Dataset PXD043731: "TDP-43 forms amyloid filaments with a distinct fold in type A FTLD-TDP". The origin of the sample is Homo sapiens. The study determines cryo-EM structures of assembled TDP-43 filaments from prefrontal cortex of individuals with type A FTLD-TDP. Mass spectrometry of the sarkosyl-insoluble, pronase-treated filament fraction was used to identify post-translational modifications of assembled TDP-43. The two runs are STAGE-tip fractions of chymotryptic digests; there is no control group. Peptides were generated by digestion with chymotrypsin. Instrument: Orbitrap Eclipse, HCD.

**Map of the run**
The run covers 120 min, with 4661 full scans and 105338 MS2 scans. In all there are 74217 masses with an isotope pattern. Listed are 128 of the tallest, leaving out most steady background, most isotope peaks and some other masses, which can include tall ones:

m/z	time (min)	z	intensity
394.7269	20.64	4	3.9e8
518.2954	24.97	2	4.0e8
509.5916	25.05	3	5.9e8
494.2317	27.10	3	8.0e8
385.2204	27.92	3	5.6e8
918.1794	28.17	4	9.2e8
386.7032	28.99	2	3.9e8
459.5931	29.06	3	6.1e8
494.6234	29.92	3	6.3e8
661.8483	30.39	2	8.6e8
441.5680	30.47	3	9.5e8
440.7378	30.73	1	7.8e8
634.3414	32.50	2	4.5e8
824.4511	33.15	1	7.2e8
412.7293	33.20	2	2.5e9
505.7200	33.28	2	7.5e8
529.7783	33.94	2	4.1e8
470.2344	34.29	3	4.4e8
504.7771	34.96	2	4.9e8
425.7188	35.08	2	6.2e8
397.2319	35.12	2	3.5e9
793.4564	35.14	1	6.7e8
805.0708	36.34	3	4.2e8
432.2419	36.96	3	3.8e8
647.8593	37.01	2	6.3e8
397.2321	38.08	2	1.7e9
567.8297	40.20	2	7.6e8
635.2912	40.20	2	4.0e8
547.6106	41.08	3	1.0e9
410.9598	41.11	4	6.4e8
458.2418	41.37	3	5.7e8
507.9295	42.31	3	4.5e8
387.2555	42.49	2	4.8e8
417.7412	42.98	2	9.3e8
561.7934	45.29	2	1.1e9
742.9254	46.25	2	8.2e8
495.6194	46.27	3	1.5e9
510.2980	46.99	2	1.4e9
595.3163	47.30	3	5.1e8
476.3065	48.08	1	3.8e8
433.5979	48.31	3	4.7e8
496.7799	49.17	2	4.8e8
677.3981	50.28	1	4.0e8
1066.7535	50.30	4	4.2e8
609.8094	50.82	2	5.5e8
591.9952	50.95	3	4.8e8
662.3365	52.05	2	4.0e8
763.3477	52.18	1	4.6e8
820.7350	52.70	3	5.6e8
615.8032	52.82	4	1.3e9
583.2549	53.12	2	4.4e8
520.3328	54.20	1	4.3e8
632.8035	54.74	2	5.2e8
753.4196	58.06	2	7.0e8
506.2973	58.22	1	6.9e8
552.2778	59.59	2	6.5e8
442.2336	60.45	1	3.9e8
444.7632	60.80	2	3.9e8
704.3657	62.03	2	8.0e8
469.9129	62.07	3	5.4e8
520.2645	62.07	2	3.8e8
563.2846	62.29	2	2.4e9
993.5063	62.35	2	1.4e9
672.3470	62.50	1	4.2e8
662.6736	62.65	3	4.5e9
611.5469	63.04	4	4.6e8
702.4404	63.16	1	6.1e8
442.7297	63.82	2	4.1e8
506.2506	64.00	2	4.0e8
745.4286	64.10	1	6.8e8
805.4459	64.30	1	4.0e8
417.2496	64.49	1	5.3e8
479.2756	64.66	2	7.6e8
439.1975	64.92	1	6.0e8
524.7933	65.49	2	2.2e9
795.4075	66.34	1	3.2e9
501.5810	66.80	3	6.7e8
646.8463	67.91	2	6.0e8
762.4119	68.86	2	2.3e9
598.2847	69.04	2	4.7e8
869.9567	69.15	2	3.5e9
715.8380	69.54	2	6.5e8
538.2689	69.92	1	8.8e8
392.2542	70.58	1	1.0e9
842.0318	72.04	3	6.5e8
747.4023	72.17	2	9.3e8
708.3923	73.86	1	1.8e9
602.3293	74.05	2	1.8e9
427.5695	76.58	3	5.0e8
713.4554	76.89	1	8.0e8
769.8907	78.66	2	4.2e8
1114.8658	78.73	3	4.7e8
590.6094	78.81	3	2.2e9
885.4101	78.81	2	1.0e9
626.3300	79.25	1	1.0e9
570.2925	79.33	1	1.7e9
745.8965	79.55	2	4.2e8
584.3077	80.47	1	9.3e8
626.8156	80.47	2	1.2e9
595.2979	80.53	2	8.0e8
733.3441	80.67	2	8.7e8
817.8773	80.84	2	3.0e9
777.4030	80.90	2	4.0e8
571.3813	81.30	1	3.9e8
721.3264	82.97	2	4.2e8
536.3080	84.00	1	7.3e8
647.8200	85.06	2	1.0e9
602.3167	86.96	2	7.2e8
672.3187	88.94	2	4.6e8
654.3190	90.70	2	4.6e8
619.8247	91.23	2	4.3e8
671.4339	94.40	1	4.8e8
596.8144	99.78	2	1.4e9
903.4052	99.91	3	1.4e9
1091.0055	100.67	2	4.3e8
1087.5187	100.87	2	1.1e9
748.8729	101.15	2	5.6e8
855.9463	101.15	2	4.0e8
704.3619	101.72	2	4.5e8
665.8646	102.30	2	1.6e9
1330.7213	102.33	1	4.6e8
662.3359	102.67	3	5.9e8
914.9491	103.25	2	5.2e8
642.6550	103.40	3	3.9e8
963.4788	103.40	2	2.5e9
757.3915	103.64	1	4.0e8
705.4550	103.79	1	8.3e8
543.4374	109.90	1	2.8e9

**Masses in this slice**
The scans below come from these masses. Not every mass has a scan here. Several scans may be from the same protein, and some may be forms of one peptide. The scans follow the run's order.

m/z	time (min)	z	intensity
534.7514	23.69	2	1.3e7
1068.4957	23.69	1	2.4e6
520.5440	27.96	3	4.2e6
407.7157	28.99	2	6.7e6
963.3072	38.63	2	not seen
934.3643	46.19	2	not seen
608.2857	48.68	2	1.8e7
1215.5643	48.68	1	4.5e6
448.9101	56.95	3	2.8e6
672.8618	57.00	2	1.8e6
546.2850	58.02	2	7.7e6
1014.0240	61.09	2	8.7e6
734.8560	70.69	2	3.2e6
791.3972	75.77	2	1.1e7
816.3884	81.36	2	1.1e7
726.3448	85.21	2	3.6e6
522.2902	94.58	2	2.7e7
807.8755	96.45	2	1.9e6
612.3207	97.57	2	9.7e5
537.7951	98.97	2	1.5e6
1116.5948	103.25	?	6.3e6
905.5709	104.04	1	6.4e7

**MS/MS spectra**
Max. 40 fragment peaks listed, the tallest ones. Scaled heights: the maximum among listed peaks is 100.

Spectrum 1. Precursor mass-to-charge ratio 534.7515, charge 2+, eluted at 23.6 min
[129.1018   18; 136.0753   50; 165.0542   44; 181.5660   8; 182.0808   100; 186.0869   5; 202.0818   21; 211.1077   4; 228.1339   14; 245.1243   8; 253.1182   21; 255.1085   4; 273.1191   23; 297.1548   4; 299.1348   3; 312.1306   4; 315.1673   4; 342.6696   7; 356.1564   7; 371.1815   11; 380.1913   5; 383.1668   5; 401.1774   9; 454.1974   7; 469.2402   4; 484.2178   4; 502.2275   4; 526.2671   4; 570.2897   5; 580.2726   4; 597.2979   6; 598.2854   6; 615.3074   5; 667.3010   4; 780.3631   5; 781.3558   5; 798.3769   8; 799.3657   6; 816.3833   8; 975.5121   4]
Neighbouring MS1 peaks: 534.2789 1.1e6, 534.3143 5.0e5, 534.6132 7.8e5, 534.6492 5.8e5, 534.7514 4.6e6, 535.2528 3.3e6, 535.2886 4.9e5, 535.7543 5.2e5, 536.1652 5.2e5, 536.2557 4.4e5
Fragment ions: y1+ = 182.0808, imm Y = 136.0753, int. GASG = 273.1191, y2+ = 253.1182, int. NS = 202.0818, b2+ = 228.1339, b10+ = 816.3833, b10-H2O+ = 798.3769, y5+ = 454.1974, b7-NH3+ = 598.2854, b7-H2O+ = 597.2979, int. GGA = 186.0869, b7+ = 615.3074, b3-H2O+ = 297.1548, b3+ = 315.1673, b2-NH3+ = 211.1077, b5-H2O+ = 469.2402
Call: LNSTAGASGGAY
Match confidence: probable

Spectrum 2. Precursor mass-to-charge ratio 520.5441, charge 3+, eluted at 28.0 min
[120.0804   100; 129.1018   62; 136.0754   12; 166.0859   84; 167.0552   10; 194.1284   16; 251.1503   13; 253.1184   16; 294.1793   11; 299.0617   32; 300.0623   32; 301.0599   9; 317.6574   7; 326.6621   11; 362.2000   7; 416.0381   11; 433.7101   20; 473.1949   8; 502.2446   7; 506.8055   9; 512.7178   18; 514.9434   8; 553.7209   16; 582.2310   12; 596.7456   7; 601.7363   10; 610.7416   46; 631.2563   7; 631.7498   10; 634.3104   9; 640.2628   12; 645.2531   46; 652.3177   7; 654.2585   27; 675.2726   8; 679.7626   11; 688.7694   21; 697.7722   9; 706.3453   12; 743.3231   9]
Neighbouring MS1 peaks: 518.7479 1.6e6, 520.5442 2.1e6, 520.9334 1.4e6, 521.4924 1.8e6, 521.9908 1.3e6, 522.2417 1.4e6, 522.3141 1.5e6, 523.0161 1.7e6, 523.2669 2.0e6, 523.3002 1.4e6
Fragment ions: imm F = 120.0804, y1+ = 166.0859, b12++ = 610.7416, b13-H2O++ = 645.2531, b13++ = 654.2585, b14-H2O++ = 688.7694, y2+ = 253.1184, b10++ = 553.7209, imm Y = 136.0754, b11++ = 582.2310, b12-H2O++ = 601.7363, b14++ = 697.7722
Call: SGMSDHRYGDGGSSF
Match confidence: probable

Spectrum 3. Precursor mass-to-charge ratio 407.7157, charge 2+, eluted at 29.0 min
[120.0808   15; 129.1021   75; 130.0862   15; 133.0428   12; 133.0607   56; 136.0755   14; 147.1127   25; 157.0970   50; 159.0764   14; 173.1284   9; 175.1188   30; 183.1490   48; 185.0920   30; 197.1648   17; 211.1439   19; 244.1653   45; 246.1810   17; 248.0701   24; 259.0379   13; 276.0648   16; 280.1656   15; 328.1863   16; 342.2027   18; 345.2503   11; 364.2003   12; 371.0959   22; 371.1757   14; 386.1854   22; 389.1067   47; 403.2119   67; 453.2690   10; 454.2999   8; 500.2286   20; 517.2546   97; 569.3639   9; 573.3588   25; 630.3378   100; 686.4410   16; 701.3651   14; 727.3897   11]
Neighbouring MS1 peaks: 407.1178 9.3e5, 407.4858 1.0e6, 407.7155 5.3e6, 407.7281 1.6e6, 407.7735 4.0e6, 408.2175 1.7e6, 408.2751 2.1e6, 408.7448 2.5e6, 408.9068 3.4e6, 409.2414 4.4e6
Fragment ions: y5+ = 630.3378, y4+ = 517.2546, y3+ = 403.2119, a2+ = 157.0970, int. PL-CO = 183.1490, b2+ = 185.0920, y1+ = 175.1188, y3-NH3+ = 386.1854, y4-NH3+ = 500.2286, int. PL = 211.1439, b3-H2O+ = 280.1656, y6++ = 364.2003, y6+ = 727.3897
Call: SPLNPMR
Match confidence: secure

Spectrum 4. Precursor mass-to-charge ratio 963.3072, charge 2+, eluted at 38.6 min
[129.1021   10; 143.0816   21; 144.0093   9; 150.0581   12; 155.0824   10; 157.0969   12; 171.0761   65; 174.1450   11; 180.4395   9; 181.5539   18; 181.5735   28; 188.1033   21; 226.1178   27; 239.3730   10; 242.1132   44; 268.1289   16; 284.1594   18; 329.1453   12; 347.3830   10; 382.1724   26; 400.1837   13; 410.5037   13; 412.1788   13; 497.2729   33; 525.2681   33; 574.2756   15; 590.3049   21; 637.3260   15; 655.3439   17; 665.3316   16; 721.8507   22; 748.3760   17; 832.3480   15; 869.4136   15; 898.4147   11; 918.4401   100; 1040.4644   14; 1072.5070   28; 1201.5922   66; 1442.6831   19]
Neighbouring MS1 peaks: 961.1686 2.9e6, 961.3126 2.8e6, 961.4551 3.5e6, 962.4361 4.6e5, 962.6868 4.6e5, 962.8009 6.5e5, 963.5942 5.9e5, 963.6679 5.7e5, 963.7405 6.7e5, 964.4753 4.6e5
Fragment ions: none
Call: not identified

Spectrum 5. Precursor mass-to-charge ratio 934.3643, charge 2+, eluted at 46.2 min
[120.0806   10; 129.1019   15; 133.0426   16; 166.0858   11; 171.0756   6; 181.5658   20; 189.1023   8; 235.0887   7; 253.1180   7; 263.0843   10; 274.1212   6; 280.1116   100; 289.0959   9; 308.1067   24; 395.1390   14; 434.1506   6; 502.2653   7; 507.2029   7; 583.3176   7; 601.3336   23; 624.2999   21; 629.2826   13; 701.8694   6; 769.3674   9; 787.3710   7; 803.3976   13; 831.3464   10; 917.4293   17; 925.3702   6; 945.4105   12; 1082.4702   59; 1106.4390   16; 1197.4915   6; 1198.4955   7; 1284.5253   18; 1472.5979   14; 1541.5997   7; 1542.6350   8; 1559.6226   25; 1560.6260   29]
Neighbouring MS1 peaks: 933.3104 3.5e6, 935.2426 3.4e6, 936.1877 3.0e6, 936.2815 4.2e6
Fragment ions: a2+ = 280.1116, y10+ = 1082.4702, y15+ isotope = 1560.6260, y15+ = 1559.6226, b2+ = 308.1067, y12+ = 1284.5253, a1+ = 133.0426, y14+ = 1472.5979, b3+ = 395.1390, y9+ = 945.4105, y1+ = 166.0858, imm F = 120.0806, y2+ = 253.1180, y15-H2O+ = 1541.5997, y11+ isotope = 1198.4955, b4-H2O+ = 434.1506, y11+ = 1197.4915
Call: C(+57.02)FSGMSDHRYGDGGSSF at M+1
Match confidence: secure

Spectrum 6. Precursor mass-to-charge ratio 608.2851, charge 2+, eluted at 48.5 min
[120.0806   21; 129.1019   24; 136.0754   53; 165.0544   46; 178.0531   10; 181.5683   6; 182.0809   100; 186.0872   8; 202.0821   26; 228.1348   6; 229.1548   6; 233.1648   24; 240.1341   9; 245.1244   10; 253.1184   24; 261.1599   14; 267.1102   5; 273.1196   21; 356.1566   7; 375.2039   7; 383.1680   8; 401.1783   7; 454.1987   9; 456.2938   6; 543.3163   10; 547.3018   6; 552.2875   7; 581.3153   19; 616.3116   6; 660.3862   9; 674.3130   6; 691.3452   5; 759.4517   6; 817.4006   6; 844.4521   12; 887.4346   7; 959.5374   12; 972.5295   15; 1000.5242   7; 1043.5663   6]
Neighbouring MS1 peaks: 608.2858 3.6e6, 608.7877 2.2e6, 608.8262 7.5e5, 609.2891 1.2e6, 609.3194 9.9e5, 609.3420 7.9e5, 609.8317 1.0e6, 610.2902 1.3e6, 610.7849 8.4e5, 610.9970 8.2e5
Compared with scan 1, this peptide measures about 147.07 Da heavier. The peaks in common include that scan's y1+, y2+ and y5+. Moved by the same mass: that scan's b2+ to 375.2039 (b3+ here).
Fragment ions: y1+ = 182.0809, imm Y = 136.0754, int. NS = 202.0821, a2+ = 233.1648, y2+ = 253.1184, imm F = 120.0806, int. GASG = 273.1196, b2+ = 261.1599, y5+ = 454.1987, int. GGA = 186.0872, b3+ = 375.2039, int. LN = 228.1348, b6-H2O+ = 616.3116, b7-NH3+ = 674.3130, b7+ = 691.3452
Call: FLNSTAGASGGAY
Match confidence: secure

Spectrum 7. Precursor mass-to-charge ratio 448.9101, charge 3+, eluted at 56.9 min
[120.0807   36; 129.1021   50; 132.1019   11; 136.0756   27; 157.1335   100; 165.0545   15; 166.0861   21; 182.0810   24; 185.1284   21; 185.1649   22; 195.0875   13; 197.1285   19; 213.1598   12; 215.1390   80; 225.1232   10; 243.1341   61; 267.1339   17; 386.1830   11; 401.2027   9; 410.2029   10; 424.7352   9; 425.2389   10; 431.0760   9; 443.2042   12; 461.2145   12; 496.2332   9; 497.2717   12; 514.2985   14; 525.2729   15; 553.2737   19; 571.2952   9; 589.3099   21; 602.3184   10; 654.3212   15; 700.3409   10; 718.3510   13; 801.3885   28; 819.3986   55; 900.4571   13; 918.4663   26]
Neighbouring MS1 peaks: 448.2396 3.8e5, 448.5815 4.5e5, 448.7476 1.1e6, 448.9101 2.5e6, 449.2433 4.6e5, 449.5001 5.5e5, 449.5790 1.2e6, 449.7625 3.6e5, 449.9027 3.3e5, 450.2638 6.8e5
Fragment ions: a2+ = 157.1335, int. LE-CO = 215.1390, int. LE = 243.1341, y7+ = 819.3986, imm F = 120.0807, y7-H2O+ = 801.3885, y8+ = 918.4663, int. LV-CO = 185.1649, y5+ = 589.3099, y1+ = 166.0861, b2+ = 185.1284, y2+ = 267.1339, y6+ = 718.3510, int. GH = 195.0875, y8-H2O+ = 900.4571, y4+ = 461.2145, y4-H2O+ = 443.2042, int. LV = 213.1598, y3-H2O+ = 386.1830, y6-H2O+ = 700.3409, y7++ = 410.2029, int. LE-H2O = 225.1232, y5-H2O+ = 571.2952
Call: ALELVTEKGHTF
Match confidence: secure

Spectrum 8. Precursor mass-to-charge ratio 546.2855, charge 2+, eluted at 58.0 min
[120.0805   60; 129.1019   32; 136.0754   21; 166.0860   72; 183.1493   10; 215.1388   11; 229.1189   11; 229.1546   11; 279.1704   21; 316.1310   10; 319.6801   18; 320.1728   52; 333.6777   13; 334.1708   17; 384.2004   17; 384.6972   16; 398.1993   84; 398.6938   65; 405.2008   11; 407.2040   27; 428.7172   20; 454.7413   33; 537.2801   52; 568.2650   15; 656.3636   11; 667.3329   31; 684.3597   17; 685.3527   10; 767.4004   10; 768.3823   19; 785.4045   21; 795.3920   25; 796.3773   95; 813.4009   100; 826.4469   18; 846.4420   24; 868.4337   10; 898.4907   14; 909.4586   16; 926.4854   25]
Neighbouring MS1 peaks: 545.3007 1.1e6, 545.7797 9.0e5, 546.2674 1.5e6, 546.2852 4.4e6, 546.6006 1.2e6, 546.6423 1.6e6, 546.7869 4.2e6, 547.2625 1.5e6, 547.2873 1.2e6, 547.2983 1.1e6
Fragment ions: b6+ = 813.4009, b6-NH3+ = 796.3773, b6-H2O++ = 398.1993, y1+ = 166.0860, b6-NH3++ = 398.6938, imm F = 120.0805, int. RY = 320.1728, precursor-H2O++ = 537.2801, b7-H2O++ = 454.7413, b5-NH3+ = 667.3329, b6++ = 407.2040, b7+ = 926.4854, b6-H2O+ = 795.3920, y2+ = 279.1704, a6+ = 785.4045, imm Y = 136.0754, y6+ = 826.4469, b5+ = 684.3597, b5-NH3++ = 334.1708, b7-NH3+ = 909.4586, b4-NH3+ = 568.2650, a7+ = 898.4907, b5-H2O++ = 333.6777, int. VE = 229.1189, b3-NH3+ = 405.2008, a5+ = 656.3636
Call: QHRYVELF
Match confidence: secure

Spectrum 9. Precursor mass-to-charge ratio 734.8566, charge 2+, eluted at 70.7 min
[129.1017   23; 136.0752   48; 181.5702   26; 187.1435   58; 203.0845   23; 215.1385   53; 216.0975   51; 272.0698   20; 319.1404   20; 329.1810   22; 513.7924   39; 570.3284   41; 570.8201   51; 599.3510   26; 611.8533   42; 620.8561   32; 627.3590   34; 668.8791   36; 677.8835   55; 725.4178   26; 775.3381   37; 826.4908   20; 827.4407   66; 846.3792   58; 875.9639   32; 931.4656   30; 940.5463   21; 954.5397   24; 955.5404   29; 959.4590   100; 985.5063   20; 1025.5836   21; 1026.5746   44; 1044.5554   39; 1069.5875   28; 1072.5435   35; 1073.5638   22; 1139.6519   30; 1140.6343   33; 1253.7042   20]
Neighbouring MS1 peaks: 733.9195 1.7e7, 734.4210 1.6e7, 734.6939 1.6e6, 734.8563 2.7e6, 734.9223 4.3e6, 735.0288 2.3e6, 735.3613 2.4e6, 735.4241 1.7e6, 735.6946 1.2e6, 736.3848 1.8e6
Fragment ions: b8+ = 959.4590, b7+ = 846.3792, imm Y = 136.0752, b6+ = 775.3381, b9+ = 1072.5435, a8+ = 931.4656
Call: QRDYPDALITNY
Match confidence: probable

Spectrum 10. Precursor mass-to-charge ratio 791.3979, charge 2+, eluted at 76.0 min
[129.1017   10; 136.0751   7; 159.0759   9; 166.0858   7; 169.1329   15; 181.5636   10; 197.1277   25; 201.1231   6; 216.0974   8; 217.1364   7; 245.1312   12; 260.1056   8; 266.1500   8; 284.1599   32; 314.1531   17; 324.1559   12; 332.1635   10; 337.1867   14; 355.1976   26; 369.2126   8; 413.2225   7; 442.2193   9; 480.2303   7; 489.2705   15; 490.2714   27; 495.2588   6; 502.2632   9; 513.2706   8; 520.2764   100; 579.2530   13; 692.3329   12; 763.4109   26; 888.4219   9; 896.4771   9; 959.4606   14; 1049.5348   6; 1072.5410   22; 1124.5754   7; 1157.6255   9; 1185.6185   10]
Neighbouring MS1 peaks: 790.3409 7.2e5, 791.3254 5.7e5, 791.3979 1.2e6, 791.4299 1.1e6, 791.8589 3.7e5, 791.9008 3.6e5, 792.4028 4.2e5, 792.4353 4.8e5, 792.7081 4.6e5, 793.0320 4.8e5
Relative to scan 9, this peptide measures about 113.08 Da heavier. Shifted by that mass: scan 9's b6+ to 888.4219 (b7+ here), b7+ to 959.4606 (b8+ here), b8+ to 1072.5410 (b9+ here), b9+ to 1185.6185 (b10+ here).
Fragment ions: b9+ = 1072.5410, b8+ = 959.4606, b10+ = 1185.6185, b7+ = 888.4219, a10+ = 1157.6255, b4+ = 513.2706, imm Y = 136.0751, b8++ = 480.2303, b4-H2O+ = 495.2588
Call: LQRDYPDALITNY
Match confidence: probable

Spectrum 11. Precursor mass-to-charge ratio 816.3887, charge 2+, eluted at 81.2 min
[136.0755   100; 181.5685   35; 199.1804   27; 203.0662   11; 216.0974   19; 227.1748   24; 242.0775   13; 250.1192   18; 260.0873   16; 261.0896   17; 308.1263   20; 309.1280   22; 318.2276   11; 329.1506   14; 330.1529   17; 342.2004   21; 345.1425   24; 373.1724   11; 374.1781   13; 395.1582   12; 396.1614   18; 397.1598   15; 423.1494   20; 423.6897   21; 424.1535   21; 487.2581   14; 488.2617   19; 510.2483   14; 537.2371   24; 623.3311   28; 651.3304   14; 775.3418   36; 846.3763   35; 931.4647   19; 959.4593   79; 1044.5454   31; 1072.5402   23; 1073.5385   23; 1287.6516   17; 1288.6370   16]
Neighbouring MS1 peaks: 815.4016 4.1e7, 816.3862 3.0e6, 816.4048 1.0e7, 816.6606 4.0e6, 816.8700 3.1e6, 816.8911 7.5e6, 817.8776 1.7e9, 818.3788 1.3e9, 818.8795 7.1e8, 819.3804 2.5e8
Against scan 9, the neutral mass is about 163.06 Da heavier. The peaks in common include scan 9's b6+, b7+, b8+ and b9+.
Fragment ions: imm Y = 136.0755, b8+ = 959.4593, b6+ = 775.3418, b7+ = 846.3763, a9+ = 1044.5454, y2+ = 345.1425, b9+ isotope = 1073.5385, b9+ = 1072.5402, b7++ = 423.6897, a8+ = 931.4647, b11+ = 1287.6516
Call: QRDYPDALITNYY
Match confidence: probable

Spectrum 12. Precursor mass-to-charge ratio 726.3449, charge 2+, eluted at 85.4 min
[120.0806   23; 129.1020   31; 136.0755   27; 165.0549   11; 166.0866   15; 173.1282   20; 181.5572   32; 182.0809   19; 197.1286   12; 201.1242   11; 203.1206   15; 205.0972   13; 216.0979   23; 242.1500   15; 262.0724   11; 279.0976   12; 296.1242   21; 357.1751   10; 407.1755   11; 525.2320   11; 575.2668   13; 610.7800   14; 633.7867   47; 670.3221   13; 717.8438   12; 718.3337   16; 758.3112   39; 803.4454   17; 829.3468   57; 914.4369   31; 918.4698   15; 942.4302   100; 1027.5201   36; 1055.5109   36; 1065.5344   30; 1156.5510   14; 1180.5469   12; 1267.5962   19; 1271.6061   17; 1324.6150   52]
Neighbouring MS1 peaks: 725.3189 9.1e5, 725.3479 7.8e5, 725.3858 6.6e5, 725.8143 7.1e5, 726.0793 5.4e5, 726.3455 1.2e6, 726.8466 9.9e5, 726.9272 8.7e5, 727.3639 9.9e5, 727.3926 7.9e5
Against scan 9, the neutral mass is about 17.02 Da lighter. Shifted by that mass: scan 9's b6+ to 758.3112, b7+ to 829.3468, b8+ to 942.4302, b9+ to 1055.5109.
Fragment ions: b8+ = 942.4302, b7+ = 829.3468, b6+ = 758.3112, b9+ = 1055.5109, a9+ = 1027.5201, a8+ = 914.4369, imm Y = 136.0755, y2+ = 296.1242, y1+ = 182.0809, b10+ = 1156.5510, y2-NH3+ = 279.0976
Call: (-17.03)-QRDYPDALITNY
Match confidence: secure

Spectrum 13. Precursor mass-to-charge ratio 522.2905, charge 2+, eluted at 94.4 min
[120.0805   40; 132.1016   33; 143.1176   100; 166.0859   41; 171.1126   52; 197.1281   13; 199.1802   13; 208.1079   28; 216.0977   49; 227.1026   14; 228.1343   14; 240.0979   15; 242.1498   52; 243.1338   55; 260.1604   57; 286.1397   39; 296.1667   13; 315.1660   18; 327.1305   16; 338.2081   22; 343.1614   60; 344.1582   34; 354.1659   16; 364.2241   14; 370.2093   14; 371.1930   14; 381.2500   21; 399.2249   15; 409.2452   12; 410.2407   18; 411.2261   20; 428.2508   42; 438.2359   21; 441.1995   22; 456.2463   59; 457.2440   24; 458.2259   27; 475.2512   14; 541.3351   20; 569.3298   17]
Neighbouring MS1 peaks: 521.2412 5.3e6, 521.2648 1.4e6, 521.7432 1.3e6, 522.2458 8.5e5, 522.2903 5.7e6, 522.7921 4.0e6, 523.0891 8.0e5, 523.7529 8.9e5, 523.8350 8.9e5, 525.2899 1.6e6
Fragment ions: a2+ = 143.1176, b4+ = 343.1614, b5+ = 456.2463, y2+ = 260.1604, y2-NH3+ = 243.1338, y2-H2O+ = 242.1498, b2+ = 171.1126, int. SQ = 216.0977, a5+ = 428.2508, int. LGD = 286.1397, int. SQQ = 344.1582, y1+ = 132.1016, y4-NH3+ = 458.2259, y4-H2O+ = 457.2440, b5-H2O+ = 438.2359, a6+ = 541.3351, a4+ = 315.1660, b6+ = 569.3298, int. LGDI = 399.2249, y3-H2O+ = 370.2093, y4+ = 475.2512, b3+ = 228.1343, y3-NH3+ = 371.1930
Call: GLGDIISQQL
Match confidence: secure

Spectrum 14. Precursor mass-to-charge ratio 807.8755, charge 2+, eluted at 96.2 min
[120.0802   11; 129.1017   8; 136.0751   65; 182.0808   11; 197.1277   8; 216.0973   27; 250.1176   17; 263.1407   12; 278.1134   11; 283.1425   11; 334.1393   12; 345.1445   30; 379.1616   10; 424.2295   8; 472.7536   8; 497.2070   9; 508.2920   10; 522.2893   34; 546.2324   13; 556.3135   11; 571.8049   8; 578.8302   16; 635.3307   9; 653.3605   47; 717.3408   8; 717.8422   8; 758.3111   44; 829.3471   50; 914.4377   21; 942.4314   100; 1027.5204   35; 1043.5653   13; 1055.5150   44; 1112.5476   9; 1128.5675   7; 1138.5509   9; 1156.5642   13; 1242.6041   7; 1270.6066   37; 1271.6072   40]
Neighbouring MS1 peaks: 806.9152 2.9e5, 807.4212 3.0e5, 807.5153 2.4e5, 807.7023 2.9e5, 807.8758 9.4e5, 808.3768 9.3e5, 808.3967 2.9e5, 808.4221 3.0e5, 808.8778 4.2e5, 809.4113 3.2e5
Relative to scan 11, the neutral mass is about 17.03 Da lighter. The peaks in common include that scan's y2+. Shifted by that mass: that scan's b6+ to 758.3111, b7+ to 829.3471, b8+ to 942.4314, b9+ to 1055.5150, b11+ to 1270.6066.
Fragment ions: b8+ = 942.4314, imm Y = 136.0751, b7+ = 829.3471, b9+ = 1055.5150, b6+ = 758.3111, b11+ isotope = 1271.6072, b11+ = 1270.6066, a9+ = 1027.5204, y2+ = 345.1445, int. TN = 216.0973, a8+ = 914.4377, int. NY-CO = 250.1176, b10+ = 1156.5642, b4+ = 546.2324, int. NY = 278.1134, y1+ = 182.0808, int. TNY = 379.1616, b10-H2O+ = 1138.5509, b12++ isotope = 717.8422, b12++ = 717.3408, a11+ = 1242.6041, a10+ = 1128.5675
Call: (-17.03)-QRDYPDALITNYY
Match confidence: secure

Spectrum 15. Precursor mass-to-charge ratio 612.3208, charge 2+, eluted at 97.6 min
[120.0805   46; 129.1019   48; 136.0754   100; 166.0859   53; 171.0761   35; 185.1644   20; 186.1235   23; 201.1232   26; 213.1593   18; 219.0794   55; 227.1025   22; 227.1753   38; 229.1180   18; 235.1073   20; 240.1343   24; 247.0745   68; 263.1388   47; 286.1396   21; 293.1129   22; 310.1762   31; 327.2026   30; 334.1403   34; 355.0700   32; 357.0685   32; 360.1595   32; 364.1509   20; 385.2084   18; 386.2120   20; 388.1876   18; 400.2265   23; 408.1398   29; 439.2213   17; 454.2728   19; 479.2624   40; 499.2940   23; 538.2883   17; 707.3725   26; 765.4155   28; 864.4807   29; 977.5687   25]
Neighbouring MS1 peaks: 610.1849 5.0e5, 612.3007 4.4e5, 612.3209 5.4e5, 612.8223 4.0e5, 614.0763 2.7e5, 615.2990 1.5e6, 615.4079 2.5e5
Fragment ions: imm Y = 136.0754, b2+ = 247.0745, a2+ = 219.0794, b3+ = 360.1595, y2+ = 310.1762, int. LVN = 327.2026, y7+ = 864.4807, y6+ = 765.4155, y8+ = 977.5687, y4+ = 538.2883, y3+ = 439.2213
Call: DMLVNIVEKY
Match confidence: secure

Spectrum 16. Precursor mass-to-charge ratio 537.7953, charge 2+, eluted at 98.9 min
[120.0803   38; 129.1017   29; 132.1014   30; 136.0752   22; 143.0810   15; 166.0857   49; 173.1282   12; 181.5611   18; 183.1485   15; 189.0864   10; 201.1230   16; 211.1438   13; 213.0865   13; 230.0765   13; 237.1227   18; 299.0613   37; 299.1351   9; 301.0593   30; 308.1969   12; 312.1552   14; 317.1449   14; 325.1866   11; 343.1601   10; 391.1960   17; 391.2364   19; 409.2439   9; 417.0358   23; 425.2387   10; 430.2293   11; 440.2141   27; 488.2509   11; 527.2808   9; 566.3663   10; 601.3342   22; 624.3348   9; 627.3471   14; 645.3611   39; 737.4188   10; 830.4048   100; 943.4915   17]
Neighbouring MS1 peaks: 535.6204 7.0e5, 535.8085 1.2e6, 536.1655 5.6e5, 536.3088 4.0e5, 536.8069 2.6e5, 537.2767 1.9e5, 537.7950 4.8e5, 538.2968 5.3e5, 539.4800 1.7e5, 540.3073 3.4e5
Fragment ions: y1+ = 166.0857, y6+ = 645.3611, imm F = 120.0803, y2+ = 237.1227, y6-H2O+ = 627.3471, b3+ = 317.1449, int. LPP = 308.1969, b4+ = 430.2293, b7+ = 737.4188, b2+ = 189.0864, b5+ = 527.2808, b6+ = 624.3348, int. PPLT = 409.2439, b3-H2O+ = 299.1351
Call: TSQLPPLTAF
Match confidence: secure

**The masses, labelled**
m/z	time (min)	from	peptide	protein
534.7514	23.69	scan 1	LNSTAGASGGAY	HNRNPH2 (or a close relative)
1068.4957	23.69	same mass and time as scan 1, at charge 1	LNSTAGASGGAY	HNRNPH2 (or a close relative)
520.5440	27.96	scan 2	SGMSDHRYGDGGSSF	HNRNPH2
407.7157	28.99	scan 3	SPLNPMR	HNRNPH2
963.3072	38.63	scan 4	no label	-
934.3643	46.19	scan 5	C(+57.02)FSGMSDHRYGDGGSSF at M+1	HNRNPH2
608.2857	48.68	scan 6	FLNSTAGASGGAY	HNRNPH2 (or a close relative)
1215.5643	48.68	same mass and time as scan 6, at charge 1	FLNSTAGASGGAY	HNRNPH2 (or a close relative)
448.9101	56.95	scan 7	ALELVTEKGHTF	MMAB
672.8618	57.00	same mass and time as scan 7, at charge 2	ALELVTEKGHTF	MMAB
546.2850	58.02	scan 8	QHRYVELF	HNRNPH2 (or a close relative)
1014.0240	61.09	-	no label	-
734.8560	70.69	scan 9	QRDYPDALITNY	MPV17
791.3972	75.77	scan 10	LQRDYPDALITNY	MPV17
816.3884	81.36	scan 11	QRDYPDALITNYY	MPV17
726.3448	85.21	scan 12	(-17.03)-QRDYPDALITNY	MPV17
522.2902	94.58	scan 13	GLGDIISQQL	MPV17
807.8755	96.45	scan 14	(-17.03)-QRDYPDALITNYY	MPV17
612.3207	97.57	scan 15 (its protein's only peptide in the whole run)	DMLVNIVEKY	BLMH (rests on one peptide)
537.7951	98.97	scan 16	TSQLPPLTAF	MMAB
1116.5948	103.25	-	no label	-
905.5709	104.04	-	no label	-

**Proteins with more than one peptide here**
- Scans 1, 2, 3, 5, 6 and 8: 6 peptides of Heterogeneous nuclear ribonucleoprotein H2 (HNRNPH2, P55795). These scans cover residues 267-283, 310-316, 353-360 and 380-392 of its 449 residues. 3 of the peptides could also come from a close relative.
- Scans 7 and 16: 2 peptides of Corrinoid adenosyltransferase MMAB (MMAB, Q96EY8). These scans cover residues 99-110 and 161-170 of its 250 residues.
- Scans 9, 10, 11, 12, 13 and 14: 4 peptides of Mitochondrial inner membrane protein Mpv17 (MPV17, P39210). These scans cover residues 28-37 and 123-136 of its 176 residues.